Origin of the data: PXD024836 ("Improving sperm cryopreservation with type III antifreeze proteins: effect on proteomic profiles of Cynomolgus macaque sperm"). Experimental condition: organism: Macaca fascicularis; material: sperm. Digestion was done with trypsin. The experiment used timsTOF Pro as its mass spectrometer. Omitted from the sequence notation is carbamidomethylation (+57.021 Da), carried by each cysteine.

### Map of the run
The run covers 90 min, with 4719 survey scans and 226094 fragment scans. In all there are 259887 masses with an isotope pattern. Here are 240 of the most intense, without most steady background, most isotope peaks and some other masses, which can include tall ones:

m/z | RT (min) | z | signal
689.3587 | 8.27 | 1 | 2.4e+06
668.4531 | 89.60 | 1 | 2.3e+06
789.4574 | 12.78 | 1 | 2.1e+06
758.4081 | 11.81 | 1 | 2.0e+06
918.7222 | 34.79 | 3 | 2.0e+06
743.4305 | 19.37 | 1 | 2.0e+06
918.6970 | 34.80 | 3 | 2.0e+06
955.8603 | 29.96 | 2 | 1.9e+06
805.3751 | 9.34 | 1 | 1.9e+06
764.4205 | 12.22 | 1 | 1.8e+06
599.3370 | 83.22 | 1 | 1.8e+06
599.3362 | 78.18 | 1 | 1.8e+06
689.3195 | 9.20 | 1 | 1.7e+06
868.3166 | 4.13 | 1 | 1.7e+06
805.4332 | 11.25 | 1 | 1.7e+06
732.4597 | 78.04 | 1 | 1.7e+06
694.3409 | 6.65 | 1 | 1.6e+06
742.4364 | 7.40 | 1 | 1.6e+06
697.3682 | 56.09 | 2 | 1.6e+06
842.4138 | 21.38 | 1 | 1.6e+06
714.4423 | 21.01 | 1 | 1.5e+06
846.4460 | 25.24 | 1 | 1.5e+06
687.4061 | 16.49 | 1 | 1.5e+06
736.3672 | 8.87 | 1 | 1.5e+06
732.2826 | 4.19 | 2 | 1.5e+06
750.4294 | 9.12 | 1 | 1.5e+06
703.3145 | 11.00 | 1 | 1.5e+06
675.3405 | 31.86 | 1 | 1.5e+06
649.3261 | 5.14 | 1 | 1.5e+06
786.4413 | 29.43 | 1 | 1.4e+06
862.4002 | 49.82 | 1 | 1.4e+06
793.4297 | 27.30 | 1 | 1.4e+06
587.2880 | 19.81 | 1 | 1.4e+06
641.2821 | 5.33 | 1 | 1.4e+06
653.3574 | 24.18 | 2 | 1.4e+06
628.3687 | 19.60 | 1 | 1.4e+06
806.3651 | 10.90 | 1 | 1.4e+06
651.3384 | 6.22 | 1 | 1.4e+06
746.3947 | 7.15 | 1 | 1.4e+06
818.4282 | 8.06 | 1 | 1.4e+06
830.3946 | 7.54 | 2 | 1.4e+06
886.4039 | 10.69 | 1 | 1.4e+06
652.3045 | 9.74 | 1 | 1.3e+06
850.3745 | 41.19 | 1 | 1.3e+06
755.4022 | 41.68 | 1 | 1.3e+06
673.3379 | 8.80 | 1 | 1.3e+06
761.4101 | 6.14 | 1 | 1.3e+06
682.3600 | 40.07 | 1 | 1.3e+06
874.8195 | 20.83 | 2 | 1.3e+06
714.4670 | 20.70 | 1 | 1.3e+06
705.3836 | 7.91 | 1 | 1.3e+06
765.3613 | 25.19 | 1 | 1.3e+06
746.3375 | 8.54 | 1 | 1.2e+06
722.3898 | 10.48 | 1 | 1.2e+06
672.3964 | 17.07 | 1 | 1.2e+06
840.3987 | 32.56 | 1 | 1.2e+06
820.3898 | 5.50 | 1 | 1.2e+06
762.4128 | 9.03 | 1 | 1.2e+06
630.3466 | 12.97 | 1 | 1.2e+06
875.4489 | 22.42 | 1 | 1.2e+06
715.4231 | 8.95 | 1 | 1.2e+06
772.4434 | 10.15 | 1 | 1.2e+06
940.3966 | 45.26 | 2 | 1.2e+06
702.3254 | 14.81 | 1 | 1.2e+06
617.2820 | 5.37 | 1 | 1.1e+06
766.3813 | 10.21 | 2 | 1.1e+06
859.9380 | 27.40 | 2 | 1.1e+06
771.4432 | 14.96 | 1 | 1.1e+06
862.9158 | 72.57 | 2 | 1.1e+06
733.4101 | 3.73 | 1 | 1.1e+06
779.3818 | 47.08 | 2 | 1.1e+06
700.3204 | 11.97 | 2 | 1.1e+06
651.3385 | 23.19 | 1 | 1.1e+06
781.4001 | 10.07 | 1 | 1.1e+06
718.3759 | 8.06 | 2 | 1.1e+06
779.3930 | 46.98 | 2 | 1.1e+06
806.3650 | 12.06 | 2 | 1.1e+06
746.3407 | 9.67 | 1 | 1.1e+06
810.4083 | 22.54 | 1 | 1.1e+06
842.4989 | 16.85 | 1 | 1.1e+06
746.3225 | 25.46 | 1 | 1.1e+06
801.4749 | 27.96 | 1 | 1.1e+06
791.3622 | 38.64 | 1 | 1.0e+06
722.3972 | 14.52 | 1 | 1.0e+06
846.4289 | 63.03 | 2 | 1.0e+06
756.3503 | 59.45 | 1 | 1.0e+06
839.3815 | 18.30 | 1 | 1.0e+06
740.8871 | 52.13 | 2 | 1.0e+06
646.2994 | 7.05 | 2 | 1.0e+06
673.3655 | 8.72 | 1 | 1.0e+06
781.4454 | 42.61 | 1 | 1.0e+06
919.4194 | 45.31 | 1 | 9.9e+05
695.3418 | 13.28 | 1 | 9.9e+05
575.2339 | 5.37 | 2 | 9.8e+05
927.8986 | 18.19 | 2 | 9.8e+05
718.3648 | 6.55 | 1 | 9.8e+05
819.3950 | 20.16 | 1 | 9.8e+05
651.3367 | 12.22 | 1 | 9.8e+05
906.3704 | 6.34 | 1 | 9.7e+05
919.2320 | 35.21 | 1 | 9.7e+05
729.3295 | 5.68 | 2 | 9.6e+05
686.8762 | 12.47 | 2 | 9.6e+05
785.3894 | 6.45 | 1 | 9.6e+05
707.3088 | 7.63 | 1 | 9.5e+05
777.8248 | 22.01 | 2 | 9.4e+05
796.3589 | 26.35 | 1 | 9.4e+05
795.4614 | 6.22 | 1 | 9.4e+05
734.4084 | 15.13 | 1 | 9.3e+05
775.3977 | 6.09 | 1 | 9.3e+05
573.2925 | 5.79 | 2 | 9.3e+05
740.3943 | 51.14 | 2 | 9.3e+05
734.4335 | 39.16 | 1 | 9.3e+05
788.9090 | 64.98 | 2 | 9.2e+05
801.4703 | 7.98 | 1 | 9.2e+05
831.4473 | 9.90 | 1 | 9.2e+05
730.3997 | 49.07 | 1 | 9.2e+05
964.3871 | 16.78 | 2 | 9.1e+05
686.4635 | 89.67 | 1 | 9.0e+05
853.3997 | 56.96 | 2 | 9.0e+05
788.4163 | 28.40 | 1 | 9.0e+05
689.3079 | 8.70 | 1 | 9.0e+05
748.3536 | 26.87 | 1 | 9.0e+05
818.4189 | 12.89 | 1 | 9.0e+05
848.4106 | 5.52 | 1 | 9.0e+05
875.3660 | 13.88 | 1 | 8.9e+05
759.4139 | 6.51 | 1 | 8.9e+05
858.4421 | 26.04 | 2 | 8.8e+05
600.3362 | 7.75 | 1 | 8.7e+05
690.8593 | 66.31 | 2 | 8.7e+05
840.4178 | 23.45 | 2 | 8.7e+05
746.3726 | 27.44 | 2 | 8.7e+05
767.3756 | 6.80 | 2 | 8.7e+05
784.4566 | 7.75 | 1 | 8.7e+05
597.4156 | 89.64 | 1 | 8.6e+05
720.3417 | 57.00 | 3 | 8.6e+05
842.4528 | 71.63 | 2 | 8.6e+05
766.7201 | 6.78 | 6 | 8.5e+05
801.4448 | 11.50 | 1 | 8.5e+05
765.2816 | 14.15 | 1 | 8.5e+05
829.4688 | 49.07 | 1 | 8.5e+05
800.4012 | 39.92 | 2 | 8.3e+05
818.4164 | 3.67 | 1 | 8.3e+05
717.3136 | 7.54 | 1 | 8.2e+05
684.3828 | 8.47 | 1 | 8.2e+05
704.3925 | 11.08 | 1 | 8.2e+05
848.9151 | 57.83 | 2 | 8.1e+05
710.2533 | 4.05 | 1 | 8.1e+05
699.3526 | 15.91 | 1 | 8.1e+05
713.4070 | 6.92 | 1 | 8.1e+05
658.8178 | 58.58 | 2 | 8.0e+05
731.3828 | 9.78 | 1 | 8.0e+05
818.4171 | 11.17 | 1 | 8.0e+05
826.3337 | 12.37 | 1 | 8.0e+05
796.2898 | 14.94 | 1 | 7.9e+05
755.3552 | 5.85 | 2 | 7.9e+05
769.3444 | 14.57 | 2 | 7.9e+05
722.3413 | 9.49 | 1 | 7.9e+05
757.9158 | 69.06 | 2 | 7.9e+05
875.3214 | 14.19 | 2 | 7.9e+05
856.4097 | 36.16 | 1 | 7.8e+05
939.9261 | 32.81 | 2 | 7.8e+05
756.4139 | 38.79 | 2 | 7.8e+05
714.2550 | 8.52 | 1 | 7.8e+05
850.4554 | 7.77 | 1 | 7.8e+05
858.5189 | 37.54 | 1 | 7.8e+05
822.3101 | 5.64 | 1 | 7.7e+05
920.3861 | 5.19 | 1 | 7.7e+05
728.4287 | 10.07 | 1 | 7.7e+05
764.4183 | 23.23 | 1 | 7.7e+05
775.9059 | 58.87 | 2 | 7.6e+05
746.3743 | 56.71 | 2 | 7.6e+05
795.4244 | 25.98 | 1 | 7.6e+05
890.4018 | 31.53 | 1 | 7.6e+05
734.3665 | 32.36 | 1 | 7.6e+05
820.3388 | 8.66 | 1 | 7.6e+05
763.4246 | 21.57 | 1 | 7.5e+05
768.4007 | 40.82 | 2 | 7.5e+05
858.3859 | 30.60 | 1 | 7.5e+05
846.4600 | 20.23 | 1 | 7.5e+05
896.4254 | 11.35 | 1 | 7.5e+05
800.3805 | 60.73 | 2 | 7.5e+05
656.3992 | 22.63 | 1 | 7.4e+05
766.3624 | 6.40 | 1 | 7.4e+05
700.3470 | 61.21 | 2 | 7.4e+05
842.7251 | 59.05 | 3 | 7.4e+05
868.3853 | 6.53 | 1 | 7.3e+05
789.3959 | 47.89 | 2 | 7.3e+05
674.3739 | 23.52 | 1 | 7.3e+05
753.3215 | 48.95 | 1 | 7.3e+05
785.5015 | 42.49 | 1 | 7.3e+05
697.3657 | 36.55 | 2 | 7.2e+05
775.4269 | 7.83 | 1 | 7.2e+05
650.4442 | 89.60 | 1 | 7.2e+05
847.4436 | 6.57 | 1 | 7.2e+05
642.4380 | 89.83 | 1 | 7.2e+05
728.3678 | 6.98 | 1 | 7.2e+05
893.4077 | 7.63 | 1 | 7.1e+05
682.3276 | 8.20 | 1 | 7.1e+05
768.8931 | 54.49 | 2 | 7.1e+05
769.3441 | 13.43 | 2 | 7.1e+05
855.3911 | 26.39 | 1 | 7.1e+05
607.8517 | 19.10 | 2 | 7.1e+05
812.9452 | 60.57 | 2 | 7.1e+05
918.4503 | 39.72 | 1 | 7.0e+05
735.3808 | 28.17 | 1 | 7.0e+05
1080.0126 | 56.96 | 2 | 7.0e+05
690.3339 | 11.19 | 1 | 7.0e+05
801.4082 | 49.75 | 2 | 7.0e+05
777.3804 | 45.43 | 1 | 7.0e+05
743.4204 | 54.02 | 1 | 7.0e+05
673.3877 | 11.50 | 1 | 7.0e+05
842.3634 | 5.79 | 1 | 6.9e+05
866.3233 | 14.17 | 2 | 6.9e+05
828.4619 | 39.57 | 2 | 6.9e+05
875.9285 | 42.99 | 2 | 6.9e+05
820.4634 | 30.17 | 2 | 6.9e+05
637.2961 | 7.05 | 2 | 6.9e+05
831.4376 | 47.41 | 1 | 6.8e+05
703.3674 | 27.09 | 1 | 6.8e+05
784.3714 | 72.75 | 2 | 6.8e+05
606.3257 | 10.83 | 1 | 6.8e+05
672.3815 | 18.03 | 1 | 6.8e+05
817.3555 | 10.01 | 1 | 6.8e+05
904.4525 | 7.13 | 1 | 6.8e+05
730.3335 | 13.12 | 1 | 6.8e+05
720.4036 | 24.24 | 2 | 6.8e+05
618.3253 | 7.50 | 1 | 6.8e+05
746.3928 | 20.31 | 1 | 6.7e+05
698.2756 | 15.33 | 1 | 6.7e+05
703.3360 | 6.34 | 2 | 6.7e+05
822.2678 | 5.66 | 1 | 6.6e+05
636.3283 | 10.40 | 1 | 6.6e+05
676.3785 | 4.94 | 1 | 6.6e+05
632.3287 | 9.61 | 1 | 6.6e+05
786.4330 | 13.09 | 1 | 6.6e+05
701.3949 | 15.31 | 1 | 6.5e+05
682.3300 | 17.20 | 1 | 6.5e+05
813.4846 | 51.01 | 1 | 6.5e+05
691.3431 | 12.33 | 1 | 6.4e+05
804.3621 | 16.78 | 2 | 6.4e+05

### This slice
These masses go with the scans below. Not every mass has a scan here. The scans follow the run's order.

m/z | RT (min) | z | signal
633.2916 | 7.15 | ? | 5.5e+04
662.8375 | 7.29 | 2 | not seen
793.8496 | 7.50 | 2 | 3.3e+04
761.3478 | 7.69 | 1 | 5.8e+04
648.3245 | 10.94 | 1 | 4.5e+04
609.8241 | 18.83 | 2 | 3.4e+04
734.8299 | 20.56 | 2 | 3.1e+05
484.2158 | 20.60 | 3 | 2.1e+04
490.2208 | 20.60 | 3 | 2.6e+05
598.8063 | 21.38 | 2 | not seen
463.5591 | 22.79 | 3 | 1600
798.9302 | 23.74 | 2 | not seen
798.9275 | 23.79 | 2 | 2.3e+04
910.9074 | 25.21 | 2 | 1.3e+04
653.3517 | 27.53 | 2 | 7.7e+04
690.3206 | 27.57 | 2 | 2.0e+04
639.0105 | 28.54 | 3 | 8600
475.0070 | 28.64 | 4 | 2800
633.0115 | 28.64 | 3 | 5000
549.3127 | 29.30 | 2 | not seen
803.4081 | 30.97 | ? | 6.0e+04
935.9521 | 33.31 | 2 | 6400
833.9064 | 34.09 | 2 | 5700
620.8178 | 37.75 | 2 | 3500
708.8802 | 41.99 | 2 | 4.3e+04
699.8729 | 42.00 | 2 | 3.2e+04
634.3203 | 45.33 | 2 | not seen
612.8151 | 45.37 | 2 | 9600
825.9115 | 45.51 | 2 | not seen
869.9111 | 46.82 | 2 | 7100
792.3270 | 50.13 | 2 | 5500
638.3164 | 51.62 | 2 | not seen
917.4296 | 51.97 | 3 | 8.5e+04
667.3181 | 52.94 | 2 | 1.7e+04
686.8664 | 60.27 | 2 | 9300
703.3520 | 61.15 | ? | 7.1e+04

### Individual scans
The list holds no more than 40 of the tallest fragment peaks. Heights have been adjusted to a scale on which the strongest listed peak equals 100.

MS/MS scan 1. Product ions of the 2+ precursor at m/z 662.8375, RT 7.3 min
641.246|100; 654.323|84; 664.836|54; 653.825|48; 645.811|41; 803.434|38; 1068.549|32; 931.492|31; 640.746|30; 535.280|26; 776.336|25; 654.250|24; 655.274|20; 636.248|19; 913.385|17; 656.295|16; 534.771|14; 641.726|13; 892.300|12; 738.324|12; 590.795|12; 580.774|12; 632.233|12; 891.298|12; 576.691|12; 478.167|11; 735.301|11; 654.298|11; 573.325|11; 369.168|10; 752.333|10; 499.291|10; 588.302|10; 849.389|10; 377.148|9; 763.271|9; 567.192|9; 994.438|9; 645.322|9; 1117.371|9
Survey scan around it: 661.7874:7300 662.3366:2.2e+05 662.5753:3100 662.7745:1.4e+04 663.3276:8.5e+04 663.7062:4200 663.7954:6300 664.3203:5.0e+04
ID: QQHQMVNQALK (0.99)
Explained peaks: 377.148: b3-NH3, 534.771: y9++, 573.325: y5, 580.774: b10-H2O++, 636.248: b5-NH3, 653.825: precursor-H2O++, 654.323: precursor-NH3++, 752.333: b6, 803.434: y7, 931.492: y8, 994.438: b8, 1068.549: y9

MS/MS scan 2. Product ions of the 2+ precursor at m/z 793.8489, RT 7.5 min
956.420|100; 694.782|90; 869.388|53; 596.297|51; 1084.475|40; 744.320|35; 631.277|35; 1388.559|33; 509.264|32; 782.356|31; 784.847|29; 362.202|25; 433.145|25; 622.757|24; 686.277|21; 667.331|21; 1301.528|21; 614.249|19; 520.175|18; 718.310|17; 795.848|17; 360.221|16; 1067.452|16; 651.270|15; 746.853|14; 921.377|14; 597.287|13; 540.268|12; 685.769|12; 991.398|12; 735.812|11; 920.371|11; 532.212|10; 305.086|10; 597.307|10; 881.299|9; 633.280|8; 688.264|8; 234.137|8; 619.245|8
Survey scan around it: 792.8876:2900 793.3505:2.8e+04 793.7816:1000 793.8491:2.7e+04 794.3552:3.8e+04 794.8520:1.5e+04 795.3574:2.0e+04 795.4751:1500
ID: VVSGCQSSDASFQSK (0.99)
Explained peaks: 305.086: internal SGC, 362.202: y3, 433.145: internal SGCQ, 509.264: y4, 596.297: y5, 614.249: b6-NH3, 622.757: y11++, 631.277: b6, 651.270: y12++, 667.331: y6, 685.769: y13-H2O++, 686.277: y13-NH3++, 694.782: y13++, 718.310: b7, 735.812: y14-NH3++, 744.320: y14++, 782.356: y7, 784.847: precursor-H2O++, 869.388: y8, 920.371: b9, 956.420: y9, 991.398: b10, 1067.452: y10-NH3, 1084.475: y10, 1301.528: y12, 1388.559: y13

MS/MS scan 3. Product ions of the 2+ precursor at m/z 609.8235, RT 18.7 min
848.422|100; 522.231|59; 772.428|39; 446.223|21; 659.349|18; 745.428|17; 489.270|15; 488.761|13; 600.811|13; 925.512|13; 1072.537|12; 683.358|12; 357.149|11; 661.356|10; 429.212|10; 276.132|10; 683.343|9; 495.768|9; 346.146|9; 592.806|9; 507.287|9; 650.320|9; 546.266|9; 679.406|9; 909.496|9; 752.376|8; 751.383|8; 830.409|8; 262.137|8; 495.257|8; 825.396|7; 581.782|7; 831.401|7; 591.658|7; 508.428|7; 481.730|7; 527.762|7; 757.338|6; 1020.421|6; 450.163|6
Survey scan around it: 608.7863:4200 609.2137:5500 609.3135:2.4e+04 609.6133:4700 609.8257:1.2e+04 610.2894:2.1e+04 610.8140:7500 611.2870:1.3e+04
ID: ELKPTKPMQF (0.99)
Explained peaks: 276.132: y2-H2O, 488.761: y8++, 522.231: y4, 600.811: precursor-H2O++, 650.320: y5, 679.406: b6-H2O, 683.343: internal PTKPMQ, 751.383: y6, 830.409: y7-H2O, 831.401: y7-NH3, 848.422: y7, 925.512: b8

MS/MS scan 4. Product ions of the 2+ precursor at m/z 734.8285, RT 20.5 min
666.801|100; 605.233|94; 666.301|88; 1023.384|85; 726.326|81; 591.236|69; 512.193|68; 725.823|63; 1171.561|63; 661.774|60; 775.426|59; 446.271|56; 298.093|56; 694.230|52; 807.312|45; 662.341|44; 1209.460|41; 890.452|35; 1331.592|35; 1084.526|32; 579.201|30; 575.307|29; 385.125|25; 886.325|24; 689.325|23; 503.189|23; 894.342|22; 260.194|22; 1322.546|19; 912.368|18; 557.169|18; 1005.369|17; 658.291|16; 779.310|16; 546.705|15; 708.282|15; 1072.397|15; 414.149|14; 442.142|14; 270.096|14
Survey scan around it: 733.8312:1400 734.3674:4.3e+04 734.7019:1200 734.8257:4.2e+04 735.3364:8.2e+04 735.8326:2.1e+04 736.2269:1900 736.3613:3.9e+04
ID: HCSGHDLSEWLK (0.99)
Explained peaks: 260.194: y2, 270.096: a2, 298.093: b2, 385.125: b3, 414.149: a4, 442.142: b4, 446.271: y3, 503.189: b9-H2O++, 512.193: b9++, 575.307: y4, 579.201: b5, 605.233: b10++, 661.774: b11++, 662.341: y5, 666.301: y11++, 666.801: y11++ M+1, 694.230: b6, 725.823: precursor-H2O++, 726.326: precursor-H2O++ M+1, 775.426: y6, 807.312: b7, 890.452: y7, 894.342: b8, 1005.369: b9-H2O, 1023.384: b9, 1084.526: y9, 1171.561: y10, 1209.460: b10, 1322.546: b11, 1331.592: y11

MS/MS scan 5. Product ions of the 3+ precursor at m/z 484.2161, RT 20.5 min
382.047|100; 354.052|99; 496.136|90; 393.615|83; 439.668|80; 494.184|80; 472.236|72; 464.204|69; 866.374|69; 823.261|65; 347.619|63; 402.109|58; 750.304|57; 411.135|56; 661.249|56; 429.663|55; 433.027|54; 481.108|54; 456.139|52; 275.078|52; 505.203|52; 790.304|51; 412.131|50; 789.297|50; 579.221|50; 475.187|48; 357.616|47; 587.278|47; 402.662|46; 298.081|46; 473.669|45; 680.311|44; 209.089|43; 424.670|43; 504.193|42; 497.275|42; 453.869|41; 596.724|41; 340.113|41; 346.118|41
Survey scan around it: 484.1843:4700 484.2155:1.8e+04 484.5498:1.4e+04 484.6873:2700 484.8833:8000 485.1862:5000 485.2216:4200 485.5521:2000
ID: unidentified

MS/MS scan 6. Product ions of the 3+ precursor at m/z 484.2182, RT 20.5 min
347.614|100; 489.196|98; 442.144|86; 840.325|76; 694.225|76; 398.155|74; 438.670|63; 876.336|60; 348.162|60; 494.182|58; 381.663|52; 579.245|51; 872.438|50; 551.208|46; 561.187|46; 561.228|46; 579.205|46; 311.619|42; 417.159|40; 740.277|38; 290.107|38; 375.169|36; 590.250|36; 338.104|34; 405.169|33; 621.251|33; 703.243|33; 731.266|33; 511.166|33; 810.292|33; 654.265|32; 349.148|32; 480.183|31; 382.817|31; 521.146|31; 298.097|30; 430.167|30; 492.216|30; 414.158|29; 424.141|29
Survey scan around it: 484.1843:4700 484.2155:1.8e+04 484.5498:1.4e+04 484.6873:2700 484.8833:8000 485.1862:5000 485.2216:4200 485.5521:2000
ID: HCSGHDLS[-18.0106]EWLK (0.20); HCSGHDLSE[-18.0106]WLK (0.05)
Too few site-determining ions to place the modification firmly.
Explained peaks (top candidate): 290.107: b5++, 298.097: b2, 347.614: b6++, 424.141: b4-H2O, 438.670: b8++, 442.144: b4, 494.182: b9-H2O++, 551.208: a5, 561.187: b5-H2O, 579.205: b5, 694.225: b6, 872.438: y7, 876.336: b8

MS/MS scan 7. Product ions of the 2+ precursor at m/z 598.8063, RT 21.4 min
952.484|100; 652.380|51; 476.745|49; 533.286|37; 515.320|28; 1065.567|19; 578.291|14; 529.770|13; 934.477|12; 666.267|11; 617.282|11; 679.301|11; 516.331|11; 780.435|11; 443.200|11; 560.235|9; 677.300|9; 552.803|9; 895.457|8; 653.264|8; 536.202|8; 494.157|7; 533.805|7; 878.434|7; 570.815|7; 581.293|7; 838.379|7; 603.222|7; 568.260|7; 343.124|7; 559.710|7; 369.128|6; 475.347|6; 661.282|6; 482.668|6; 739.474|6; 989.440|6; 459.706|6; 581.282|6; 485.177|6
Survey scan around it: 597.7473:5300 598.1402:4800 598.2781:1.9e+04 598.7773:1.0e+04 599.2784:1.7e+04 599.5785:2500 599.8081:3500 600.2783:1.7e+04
ID: MLGDQHQLVR (0.99)
Explained peaks: 476.745: y8++, 515.320: y4, 533.286: y9++, 652.380: y5, 780.435: y6, 878.434: y7-NH3, 895.457: y7, 934.477: y8-H2O, 952.484: y8, 1065.567: y9

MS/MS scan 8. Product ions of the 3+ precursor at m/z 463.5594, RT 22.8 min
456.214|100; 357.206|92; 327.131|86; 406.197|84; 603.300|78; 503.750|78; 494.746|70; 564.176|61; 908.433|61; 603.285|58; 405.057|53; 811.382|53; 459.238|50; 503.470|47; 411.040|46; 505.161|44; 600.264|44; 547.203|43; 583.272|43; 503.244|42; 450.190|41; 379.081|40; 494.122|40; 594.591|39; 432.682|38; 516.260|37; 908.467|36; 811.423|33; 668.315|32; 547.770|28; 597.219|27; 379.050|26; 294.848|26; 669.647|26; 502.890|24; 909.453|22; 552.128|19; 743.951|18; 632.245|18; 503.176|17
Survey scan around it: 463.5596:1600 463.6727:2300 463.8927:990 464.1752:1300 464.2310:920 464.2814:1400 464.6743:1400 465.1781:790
ID: QAPSPPAHSGFHR (0.99)
Explained peaks: 406.197: y7++, 459.238: y3, 503.244: y9++, 516.260: y4, 603.285: y5, 811.382: y7, 908.433: y8

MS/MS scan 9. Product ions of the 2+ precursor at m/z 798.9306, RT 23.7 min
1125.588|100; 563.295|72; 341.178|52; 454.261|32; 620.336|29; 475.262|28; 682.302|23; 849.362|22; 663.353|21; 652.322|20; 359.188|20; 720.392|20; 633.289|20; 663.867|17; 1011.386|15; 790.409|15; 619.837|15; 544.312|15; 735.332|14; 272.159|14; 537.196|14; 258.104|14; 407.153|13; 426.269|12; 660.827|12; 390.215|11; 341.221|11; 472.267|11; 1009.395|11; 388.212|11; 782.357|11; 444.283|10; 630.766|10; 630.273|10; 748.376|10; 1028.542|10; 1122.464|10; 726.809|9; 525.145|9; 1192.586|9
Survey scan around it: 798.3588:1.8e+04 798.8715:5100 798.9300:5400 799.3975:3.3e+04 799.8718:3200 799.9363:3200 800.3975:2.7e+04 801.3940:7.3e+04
ID: SALSLPNQELRPGSK (0.90)
Explained peaks: 258.104: internal QE, 272.159: b3, 341.178: b4-H2O, 359.188: b4, 388.212: y4, 454.261: b5-H2O, 472.267: b5, 544.312: y5, 563.295: y10++, 619.837: y11++, 663.353: y12++, 790.409: precursor-NH3++, 1028.542: y9, 1125.588: y10

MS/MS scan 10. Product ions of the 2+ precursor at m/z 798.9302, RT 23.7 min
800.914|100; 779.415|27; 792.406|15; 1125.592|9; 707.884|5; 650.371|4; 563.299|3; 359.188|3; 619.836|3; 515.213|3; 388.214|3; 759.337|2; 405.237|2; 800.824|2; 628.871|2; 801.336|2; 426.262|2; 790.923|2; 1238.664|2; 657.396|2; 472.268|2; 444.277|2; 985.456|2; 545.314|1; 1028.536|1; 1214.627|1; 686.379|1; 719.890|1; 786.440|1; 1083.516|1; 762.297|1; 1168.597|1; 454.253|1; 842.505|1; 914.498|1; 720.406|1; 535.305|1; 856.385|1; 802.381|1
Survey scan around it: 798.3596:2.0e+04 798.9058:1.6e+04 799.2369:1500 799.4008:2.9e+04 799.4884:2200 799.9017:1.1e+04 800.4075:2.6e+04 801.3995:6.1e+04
Same precursor as scan 9 and at about the same time. Recurring here: that scan's b4, b5, y4, y9, y10, y10++ and y11++.
ID: SALSLPNQELRPGSK (0.90)
Explained peaks: 359.188: b4, 388.214: y4, 444.277: a5, 454.253: b5-H2O, 472.268: b5, 563.299: y10++, 619.836: y11++, 657.396: y6, 719.890: y13++, 786.440: y7, 914.498: y8, 1028.536: y9, 1125.592: y10, 1238.664: y11

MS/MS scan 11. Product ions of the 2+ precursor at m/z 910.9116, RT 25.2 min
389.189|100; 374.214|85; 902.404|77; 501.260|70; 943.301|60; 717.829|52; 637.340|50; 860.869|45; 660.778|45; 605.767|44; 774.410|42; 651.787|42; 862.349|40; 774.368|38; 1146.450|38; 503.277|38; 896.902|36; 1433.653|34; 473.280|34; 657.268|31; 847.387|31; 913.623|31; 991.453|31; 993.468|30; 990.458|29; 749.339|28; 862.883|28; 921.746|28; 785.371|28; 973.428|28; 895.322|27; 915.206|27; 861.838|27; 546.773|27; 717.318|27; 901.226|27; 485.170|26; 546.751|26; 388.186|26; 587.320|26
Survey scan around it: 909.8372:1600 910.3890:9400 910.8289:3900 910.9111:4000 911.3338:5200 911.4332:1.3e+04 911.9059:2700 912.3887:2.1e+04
ID: [-18.0106]-EYILNDTGCHYVGAAR (0.40)
Explained peaks: 374.214: y4, 388.186: b3, 473.280: y5, 651.787: y12-H2O++, 902.404: precursor-NH3++, 973.428: y9-NH3, 990.458: y9, 1433.653: y13

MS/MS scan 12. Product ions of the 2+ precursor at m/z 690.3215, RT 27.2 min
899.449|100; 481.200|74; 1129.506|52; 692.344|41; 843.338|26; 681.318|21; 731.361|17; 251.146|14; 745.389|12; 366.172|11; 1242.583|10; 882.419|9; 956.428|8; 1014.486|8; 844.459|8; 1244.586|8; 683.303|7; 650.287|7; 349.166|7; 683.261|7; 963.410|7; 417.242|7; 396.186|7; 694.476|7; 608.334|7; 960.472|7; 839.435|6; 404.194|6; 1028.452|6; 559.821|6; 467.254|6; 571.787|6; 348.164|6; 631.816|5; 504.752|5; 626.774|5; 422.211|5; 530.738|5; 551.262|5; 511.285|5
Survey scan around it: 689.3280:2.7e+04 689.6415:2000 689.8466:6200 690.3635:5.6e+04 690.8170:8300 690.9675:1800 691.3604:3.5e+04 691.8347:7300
ID: HLDDPAGQEIER (0.99)
Explained peaks: 251.146: b2, 348.164: b3-H2O, 366.172: b3, 417.242: y3, 481.200: b4, 681.318: precursor-H2O++, 731.361: y6, 882.419: y8-NH3, 899.449: y8, 963.410: b9, 1014.486: y9, 1129.506: y10, 1242.583: y11

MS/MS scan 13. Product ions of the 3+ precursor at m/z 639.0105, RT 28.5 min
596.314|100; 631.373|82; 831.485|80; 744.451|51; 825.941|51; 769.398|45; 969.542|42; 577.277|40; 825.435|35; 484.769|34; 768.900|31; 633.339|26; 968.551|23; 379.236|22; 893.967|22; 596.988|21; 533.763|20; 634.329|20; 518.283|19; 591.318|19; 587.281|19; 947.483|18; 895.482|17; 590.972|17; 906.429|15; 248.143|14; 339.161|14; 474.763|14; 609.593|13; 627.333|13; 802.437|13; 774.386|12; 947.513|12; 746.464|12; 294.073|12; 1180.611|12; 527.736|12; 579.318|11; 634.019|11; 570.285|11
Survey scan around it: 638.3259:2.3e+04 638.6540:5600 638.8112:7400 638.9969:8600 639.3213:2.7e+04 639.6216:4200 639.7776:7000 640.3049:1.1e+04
ID: KHLEINPDHSIIETLR (0.99)
Explained peaks: 248.143: b2-H2O, 379.236: b3, 484.769: y8++, 518.283: y4, 533.763: b9-H2O++, 577.277: b10-H2O++, 596.314: y15+++, 631.373: y5, 633.339: precursor-NH3+++, 634.329: b11-NH3++, 744.451: y6, 768.900: y13++, 769.398: y13++ M+1, 825.435: y14++, 825.941: y14++ M+1, 831.485: y7, 893.967: y15++, 947.483: b8, 968.551: y8, 1180.611: y10

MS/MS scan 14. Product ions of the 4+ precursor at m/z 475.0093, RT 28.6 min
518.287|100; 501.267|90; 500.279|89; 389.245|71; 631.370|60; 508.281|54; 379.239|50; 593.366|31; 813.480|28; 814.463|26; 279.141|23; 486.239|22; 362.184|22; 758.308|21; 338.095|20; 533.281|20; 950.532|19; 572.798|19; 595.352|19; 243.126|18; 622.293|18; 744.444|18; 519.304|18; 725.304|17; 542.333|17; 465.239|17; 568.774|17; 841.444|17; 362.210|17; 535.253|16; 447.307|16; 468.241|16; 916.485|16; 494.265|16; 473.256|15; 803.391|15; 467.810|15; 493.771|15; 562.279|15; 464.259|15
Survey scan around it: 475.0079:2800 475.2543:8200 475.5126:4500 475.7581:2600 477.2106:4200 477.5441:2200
Compared with scan 13, this peptide measures about 18.00 Da lighter. The peaks in common include scan 13's b3, y4, y5 and y6. Shifted by that mass: that scan's y7 to 813.480, y8 to 950.532.
ID: KHLEINPDHS[-18.0106]IIETLR (0.70); KHLEINPD[-18.0106]HSIIETLR (0.20)
Too few site-determining ions to place the modification firmly.
Explained peaks (top candidate): 362.184: b9+++, 362.210: b3-NH3, 379.239: b3, 389.245: y3, 465.239: b8-H2O++, 500.279: y4-H2O, 501.267: y4-NH3, 508.281: b4, 518.287: y4, 533.281: y9++, 568.774: b10-NH3++, 572.798: y10-H2O++, 631.370: y5, 744.444: y6, 813.480: y7, 950.532: y8

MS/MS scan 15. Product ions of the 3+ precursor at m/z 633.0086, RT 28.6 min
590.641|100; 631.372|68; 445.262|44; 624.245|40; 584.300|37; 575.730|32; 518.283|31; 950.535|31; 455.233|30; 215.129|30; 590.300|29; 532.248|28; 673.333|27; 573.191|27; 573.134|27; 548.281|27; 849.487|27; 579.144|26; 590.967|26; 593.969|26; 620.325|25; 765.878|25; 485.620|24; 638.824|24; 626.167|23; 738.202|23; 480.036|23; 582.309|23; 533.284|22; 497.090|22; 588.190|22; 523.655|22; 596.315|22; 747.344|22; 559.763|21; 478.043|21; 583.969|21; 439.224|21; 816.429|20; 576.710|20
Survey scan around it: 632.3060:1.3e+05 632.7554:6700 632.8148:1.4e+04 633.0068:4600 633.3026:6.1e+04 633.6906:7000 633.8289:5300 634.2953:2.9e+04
ID: KHLEINPDHS[-18.0106]IIETLR (0.35)
Explained peaks: 533.284: y9++, 631.372: y5, 638.824: y11++, 816.429: y14++, 950.535: y8

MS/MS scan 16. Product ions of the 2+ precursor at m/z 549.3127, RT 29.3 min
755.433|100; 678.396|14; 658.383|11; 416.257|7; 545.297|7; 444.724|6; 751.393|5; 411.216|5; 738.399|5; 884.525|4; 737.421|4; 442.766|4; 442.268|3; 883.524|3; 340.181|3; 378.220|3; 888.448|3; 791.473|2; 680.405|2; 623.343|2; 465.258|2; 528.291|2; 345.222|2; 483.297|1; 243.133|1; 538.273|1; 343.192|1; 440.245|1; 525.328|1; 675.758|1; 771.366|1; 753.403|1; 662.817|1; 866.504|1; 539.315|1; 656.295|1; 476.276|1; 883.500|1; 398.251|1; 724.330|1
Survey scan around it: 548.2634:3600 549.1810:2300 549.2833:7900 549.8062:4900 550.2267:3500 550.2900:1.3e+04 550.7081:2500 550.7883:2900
ID: DVKPLEAVAR (0.99)
Explained peaks: 243.133: internal LE, 340.181: internal PLE, 343.192: b3, 345.222: y3, 378.220: y7++, 411.216: internal PLEA, 416.257: y4, 440.245: b4, 442.268: y8++, 442.766: y8++ M+1, 545.297: y5, 658.383: y6, 737.421: y7-H2O, 738.399: y7-NH3, 753.403: b7, 755.433: y7, 866.504: y8-NH3, 883.524: y8

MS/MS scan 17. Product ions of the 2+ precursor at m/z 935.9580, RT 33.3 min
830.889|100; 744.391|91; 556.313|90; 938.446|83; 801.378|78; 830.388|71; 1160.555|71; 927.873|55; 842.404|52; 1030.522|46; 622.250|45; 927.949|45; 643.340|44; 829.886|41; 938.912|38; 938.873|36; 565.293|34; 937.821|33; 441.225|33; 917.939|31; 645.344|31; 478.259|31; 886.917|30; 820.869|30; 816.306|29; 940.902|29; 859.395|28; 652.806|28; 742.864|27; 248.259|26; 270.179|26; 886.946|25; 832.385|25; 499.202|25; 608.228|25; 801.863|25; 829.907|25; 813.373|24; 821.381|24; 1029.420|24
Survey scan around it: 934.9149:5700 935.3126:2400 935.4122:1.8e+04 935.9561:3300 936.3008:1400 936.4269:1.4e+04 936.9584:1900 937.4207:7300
ID: VLGPSEQMGQ[+0.9840]VTSGPAVGR (0.80)
Explained peaks: 270.179: b3, 556.313: y6, 565.293: b6-H2O, 643.340: y7, 744.391: y8, 801.378: y16++, 820.869: y17-H2O++, 821.381: y17-NH3++, 829.886: y17++, 830.388: y17++ M+1, 830.889: y17++ M+2, 842.404: b8, 1160.555: y12

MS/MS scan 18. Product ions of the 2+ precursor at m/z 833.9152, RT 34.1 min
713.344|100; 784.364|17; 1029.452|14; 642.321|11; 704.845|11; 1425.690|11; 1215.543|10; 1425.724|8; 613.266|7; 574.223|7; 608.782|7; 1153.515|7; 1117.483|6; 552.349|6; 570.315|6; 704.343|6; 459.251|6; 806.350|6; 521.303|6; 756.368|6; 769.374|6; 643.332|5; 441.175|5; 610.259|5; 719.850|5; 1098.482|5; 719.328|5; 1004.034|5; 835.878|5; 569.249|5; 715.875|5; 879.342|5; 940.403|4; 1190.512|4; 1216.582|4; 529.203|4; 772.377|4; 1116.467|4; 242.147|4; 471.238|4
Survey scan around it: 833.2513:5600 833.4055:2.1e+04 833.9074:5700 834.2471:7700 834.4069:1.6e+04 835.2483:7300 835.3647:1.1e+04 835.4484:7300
ID: LQPIVSEEEWAHTK (0.60)
Explained peaks: 242.147: b2, 642.321: y5, 704.343: y12-H2O++, 713.344: y12++, 1029.452: y8, 1098.482: y9-H2O, 1116.467: y9, 1215.543: y10, 1425.690: y12

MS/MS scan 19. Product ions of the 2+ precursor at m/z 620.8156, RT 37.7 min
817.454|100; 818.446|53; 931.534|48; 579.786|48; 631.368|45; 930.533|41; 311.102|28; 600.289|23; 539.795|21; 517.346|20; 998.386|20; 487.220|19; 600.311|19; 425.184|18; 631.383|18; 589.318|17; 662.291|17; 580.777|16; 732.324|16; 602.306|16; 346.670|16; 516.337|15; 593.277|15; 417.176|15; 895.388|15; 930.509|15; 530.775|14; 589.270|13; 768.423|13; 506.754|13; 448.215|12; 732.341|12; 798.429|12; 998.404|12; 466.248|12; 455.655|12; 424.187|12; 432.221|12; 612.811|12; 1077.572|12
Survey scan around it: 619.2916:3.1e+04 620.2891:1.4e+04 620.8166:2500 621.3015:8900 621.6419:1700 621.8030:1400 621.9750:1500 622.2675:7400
ID: YM[+15.9949]IWDKGLAK (0.90)
Explained peaks: 311.102: b2, 424.187: b3, 530.775: y9-NH3++, 631.383: y6, 817.454: y7, 930.533: y8, 931.534: y8 M+1, 1077.572: y9

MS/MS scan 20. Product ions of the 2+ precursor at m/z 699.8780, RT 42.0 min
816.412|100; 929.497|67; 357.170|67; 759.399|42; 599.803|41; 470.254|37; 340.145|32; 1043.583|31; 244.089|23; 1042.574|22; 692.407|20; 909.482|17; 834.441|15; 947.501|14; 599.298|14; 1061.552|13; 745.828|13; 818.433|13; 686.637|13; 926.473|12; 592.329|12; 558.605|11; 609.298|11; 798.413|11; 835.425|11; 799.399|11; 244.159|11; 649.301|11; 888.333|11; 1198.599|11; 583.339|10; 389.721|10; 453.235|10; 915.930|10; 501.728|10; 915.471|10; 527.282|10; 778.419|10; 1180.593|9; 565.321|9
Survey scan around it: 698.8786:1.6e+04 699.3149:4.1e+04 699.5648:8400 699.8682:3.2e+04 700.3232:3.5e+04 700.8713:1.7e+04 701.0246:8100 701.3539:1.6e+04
ID: DQLLLGPT[-18.0106]YATPK (0.20); DQLLLGPTYAT[-18.0106]PK (0.20)
Too few site-determining ions to place the modification firmly.
Explained peaks (top candidate): 244.089: b2, 244.159: y2, 340.145: b3-NH3, 357.170: b3, 453.235: b4-NH3, 470.254: b4, 565.321: b5-H2O, 583.339: b5, 759.399: y7, 798.413: y8-H2O, 799.399: y8-NH3, 816.412: y8, 929.497: y9, 1042.574: y10

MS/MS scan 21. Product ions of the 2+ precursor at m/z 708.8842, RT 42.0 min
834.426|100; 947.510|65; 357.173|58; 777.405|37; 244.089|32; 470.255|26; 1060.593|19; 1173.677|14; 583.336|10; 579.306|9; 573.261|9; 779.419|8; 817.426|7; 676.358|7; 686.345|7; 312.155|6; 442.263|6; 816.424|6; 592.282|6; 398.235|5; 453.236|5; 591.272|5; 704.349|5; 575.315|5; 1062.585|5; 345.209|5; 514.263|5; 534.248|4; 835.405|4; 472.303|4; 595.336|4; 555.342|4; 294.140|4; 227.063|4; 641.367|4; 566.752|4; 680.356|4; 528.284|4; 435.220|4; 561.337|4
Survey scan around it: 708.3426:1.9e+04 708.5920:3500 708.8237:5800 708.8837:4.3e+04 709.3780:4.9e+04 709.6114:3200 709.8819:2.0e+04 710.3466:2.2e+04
ID: DQLLLGPTYATPK (0.99)
Explained peaks: 227.063: b2-NH3, 244.089: b2, 345.209: y3, 357.173: b3, 398.235: y4-H2O, 442.263: a4, 470.255: b4, 534.248: internal PTYAT, 555.342: a5, 579.306: y5, 583.336: b5, 680.356: y6, 777.405: y7, 816.424: y8-H2O, 834.426: y8, 947.510: y9, 1060.593: y10, 1173.677: y11

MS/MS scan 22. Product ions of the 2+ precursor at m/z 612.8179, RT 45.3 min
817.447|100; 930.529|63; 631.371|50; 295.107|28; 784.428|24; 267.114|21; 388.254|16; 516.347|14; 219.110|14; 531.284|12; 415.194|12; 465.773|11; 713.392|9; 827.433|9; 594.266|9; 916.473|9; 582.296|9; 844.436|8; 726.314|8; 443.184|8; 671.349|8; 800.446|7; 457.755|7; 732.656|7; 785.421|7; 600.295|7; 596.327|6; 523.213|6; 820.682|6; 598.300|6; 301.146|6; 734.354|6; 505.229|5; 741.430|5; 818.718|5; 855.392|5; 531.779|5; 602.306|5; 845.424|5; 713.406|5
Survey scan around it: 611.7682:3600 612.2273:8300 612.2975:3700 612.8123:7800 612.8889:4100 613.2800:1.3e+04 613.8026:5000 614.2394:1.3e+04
Relative to scan 19, this peptide measures about 16.00 Da lighter. Shared peaks include scan 19's y6, y7 and y8. Shifted by that mass: scan 19's b2 to 295.107.
ID: YMIWDKGLAK (0.99)
Explained peaks: 267.114: a2, 295.107: b2, 301.146: internal DKG, 388.254: y4, 415.194: internal IWD, 465.773: y8++, 516.347: y5, 531.284: y9++, 594.266: b4, 631.371: y6, 817.447: y7, 930.529: y8

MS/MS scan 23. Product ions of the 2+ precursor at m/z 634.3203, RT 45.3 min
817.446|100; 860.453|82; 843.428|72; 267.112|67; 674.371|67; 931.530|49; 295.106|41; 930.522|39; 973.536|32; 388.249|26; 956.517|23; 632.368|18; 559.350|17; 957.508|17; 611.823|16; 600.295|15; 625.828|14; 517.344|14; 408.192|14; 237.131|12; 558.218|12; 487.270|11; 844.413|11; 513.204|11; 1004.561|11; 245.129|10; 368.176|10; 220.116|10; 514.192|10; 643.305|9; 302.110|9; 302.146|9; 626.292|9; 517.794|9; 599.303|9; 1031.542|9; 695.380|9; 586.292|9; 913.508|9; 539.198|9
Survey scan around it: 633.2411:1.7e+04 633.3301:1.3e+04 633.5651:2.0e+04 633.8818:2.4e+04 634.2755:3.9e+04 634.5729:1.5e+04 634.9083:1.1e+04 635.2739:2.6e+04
Compared with scan 22, this peptide measures about 43.00 Da heavier. Recurring here: that scan's b2 and y4. Moved by the same mass, divided by the ion's charge: that scan's y5 to 559.350, y6 to 674.371, y7 to 860.453, y8 to 973.536, y8++ to 487.270.
ID: YMIWDK[+43.0058]GLAK (0.90)
Explained peaks: 245.129: internal MI, 267.112: a2, 295.106: b2, 302.110: internal WD, 388.249: y4, 408.192: b3, 487.270: y8++, 559.350: y5, 586.292: internal IWDK[+43.0058], 674.371: y6, 843.428: y7-NH3, 860.453: y7, 956.517: y8-NH3, 973.536: y8

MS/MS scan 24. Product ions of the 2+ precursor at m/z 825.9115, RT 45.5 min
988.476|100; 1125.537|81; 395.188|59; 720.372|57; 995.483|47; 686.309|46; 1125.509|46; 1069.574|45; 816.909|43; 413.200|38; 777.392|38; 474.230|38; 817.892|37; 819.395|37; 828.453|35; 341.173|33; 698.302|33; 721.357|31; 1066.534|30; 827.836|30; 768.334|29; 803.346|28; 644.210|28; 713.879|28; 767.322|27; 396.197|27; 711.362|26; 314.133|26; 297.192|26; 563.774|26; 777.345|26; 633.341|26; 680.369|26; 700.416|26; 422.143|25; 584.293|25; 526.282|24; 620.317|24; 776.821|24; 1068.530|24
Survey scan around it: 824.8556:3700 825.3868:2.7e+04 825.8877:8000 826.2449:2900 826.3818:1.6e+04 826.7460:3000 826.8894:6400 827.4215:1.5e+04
ID: PDTVIHCEGEPIKR (0.85)
Explained peaks: 314.133: b3, 395.188: b4-H2O, 413.200: b4, 526.282: b5, 711.362: y12-NH3++, 777.392: y13++, 816.909: precursor-H2O++, 828.453: y7, 988.476: y8, 1125.537: y9

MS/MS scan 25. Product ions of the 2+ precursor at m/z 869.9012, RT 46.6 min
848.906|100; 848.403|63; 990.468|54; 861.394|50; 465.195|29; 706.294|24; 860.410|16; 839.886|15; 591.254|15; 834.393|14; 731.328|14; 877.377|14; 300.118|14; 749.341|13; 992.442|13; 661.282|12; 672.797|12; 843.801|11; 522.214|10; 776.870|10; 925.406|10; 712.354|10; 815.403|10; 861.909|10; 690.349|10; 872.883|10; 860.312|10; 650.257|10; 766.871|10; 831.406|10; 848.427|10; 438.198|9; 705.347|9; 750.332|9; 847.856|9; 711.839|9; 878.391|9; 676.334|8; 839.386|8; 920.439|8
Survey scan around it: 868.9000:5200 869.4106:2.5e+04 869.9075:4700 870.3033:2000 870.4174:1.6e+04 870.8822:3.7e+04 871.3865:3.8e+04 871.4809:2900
ID: STEFGQVLK[+43.0058]DFCHK (0.40)
Explained peaks: 300.118: b3-H2O, 465.195: b4, 522.214: b5, 706.294: y5, 731.328: b7-H2O, 749.341: b7, 766.871: y12-H2O++, 861.394: precursor-NH3++, 990.468: y7

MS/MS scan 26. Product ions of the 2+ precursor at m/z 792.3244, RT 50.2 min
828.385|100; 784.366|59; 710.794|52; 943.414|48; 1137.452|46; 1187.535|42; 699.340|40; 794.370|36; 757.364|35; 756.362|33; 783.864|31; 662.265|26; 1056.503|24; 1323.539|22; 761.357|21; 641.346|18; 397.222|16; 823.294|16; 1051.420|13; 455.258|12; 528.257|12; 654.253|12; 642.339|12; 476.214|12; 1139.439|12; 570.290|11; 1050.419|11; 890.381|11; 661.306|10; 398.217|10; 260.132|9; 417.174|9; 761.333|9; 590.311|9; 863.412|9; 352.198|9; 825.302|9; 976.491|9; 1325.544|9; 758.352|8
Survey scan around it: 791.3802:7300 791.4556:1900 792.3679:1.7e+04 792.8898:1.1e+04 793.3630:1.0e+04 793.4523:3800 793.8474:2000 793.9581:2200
ID: YPWSCEGDIWDR (0.90)
Explained peaks: 476.214: y3, 662.265: y10++, 710.794: y11++, 761.357: y6, 823.294: b6, 890.381: y7, 1050.419: y8, 1051.420: y8 M+1, 1137.452: y9, 1323.539: y10

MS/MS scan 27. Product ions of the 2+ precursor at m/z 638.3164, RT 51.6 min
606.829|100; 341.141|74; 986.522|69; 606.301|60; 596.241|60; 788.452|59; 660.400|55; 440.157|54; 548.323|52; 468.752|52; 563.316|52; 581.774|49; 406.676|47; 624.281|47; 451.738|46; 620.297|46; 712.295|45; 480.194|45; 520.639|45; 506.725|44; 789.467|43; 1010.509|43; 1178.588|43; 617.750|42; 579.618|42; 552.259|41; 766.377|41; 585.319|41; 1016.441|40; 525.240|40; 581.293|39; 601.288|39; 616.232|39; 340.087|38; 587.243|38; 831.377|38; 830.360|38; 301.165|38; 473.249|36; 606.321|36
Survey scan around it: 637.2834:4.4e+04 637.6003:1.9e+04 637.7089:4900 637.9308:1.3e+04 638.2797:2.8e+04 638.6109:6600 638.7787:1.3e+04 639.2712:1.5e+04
ID: PQDM[+15.9949]QLTWLK (0.99)
Explained peaks: 341.141: b3, 606.321: precursor-CH4SO++, 616.232: b5, 660.400: y5, 712.295: b6-NH3, 788.452: y6, 830.360: b7, 986.522: y8-CH4SO, 1016.441: b8

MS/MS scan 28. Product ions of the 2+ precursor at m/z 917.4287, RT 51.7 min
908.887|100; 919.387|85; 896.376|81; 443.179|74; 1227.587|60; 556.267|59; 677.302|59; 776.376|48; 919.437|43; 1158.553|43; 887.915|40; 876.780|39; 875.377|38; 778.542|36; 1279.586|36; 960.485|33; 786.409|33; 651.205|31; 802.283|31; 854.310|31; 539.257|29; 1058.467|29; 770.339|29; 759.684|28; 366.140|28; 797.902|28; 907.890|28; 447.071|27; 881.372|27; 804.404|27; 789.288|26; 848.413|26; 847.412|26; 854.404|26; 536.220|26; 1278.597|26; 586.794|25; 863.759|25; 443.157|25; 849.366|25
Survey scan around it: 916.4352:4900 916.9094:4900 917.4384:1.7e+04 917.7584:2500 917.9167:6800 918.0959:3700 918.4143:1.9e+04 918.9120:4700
ID: GGGAAEISCALAVSQEADK (0.90)
Explained peaks: 443.179: b6, 556.267: b7, 677.302: y6, 776.376: y7, 847.412: y8, 848.413: y8 M+1, 960.485: y9, 1058.467: b12, 1278.597: y12

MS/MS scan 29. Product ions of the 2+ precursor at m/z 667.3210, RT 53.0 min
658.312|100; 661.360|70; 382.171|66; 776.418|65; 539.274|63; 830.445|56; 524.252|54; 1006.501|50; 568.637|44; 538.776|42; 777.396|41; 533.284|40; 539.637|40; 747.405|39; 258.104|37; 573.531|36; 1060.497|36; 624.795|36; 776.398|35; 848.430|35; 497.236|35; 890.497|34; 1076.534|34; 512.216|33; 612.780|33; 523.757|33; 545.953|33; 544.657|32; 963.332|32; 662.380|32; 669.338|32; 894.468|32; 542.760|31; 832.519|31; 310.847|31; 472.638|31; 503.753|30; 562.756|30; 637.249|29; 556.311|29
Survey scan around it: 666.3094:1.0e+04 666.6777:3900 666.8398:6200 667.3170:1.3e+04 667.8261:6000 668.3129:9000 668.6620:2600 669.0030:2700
ID: EQAASADKPNFR (0.40)
Explained peaks: 258.104: b2, 382.171: b4-H2O, 533.284: y4, 538.776: y10++, 658.312: precursor-H2O++, 661.360: y5, 776.398: y6, 1076.534: y10

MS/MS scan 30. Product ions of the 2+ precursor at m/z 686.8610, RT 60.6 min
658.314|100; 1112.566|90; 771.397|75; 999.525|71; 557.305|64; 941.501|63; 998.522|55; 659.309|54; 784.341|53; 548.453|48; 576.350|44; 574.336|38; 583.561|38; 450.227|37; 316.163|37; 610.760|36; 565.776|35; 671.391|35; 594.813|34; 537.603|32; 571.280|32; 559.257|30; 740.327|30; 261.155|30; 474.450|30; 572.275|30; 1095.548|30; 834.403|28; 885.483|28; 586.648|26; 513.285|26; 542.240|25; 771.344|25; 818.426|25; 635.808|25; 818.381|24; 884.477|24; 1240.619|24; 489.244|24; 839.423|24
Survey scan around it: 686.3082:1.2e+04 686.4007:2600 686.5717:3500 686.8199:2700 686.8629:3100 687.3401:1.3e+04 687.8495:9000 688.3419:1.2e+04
ID: IFNGGILSNYFK (0.99)
Explained peaks: 261.155: b2, 489.244: b5, 571.280: y4, 658.314: y5, 771.397: y6, 884.477: y7, 941.501: y8, 998.522: y9, 1095.548: y10-NH3, 1112.566: y10

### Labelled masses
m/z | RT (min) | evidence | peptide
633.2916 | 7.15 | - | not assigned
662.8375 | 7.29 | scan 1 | QQHQMVNQALK
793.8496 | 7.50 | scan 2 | VVSGCQSSDASFQSK
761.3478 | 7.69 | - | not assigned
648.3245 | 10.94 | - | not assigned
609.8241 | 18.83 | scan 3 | ELKPTKPMQF
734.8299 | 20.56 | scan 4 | HCSGHDLSEWLK
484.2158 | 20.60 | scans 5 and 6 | HCSGHDLS[-18.0106]EWLK (only a guess)
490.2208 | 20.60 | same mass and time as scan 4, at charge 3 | HCSGHDLSEWLK
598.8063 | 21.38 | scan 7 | MLGDQHQLVR
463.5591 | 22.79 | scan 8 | QAPSPPAHSGFHR
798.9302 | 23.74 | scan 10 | SALSLPNQELRPGSK
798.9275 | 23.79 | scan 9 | SALSLPNQELRPGSK
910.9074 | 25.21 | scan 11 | [-18.0106]-EYILNDTGCHYVGAAR (only a guess)
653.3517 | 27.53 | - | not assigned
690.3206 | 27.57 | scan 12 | HLDDPAGQEIER
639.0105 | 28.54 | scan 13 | KHLEINPDHSIIETLR
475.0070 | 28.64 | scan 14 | KHLEINPDHS[-18.0106]IIETLR (site uncertain)
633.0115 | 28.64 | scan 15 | KHLEINPDHS[-18.0106]IIETLR (only a guess)
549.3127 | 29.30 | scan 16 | DVKPLEAVAR
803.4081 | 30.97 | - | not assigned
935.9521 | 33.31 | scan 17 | VLGPSEQMGQ[+0.9840]VTSGPAVGR (uncertain)
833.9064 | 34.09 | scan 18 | LQPIVSEEEWAHTK (uncertain)
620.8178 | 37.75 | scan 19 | YM[+15.9949]IWDKGLAK
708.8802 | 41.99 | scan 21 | DQLLLGPTYATPK
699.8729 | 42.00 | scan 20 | DQLLLGPT[-18.0106]YATPK (only a guess)
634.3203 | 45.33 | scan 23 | YMIWDK[+43.0058]GLAK
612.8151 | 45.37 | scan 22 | YMIWDKGLAK
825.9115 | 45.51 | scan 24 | PDTVIHCEGEPIKR
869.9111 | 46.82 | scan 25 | STEFGQVLK[+43.0058]DFCHK (only a guess)
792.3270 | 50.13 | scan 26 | YPWSCEGDIWDR
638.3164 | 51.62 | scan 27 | PQDM[+15.9949]QLTWLK
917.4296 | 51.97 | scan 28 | GGGAAEISCALAVSQEADK
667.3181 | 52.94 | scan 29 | EQAASADKPNFR (only a guess)
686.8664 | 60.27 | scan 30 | IFNGGILSNYFK
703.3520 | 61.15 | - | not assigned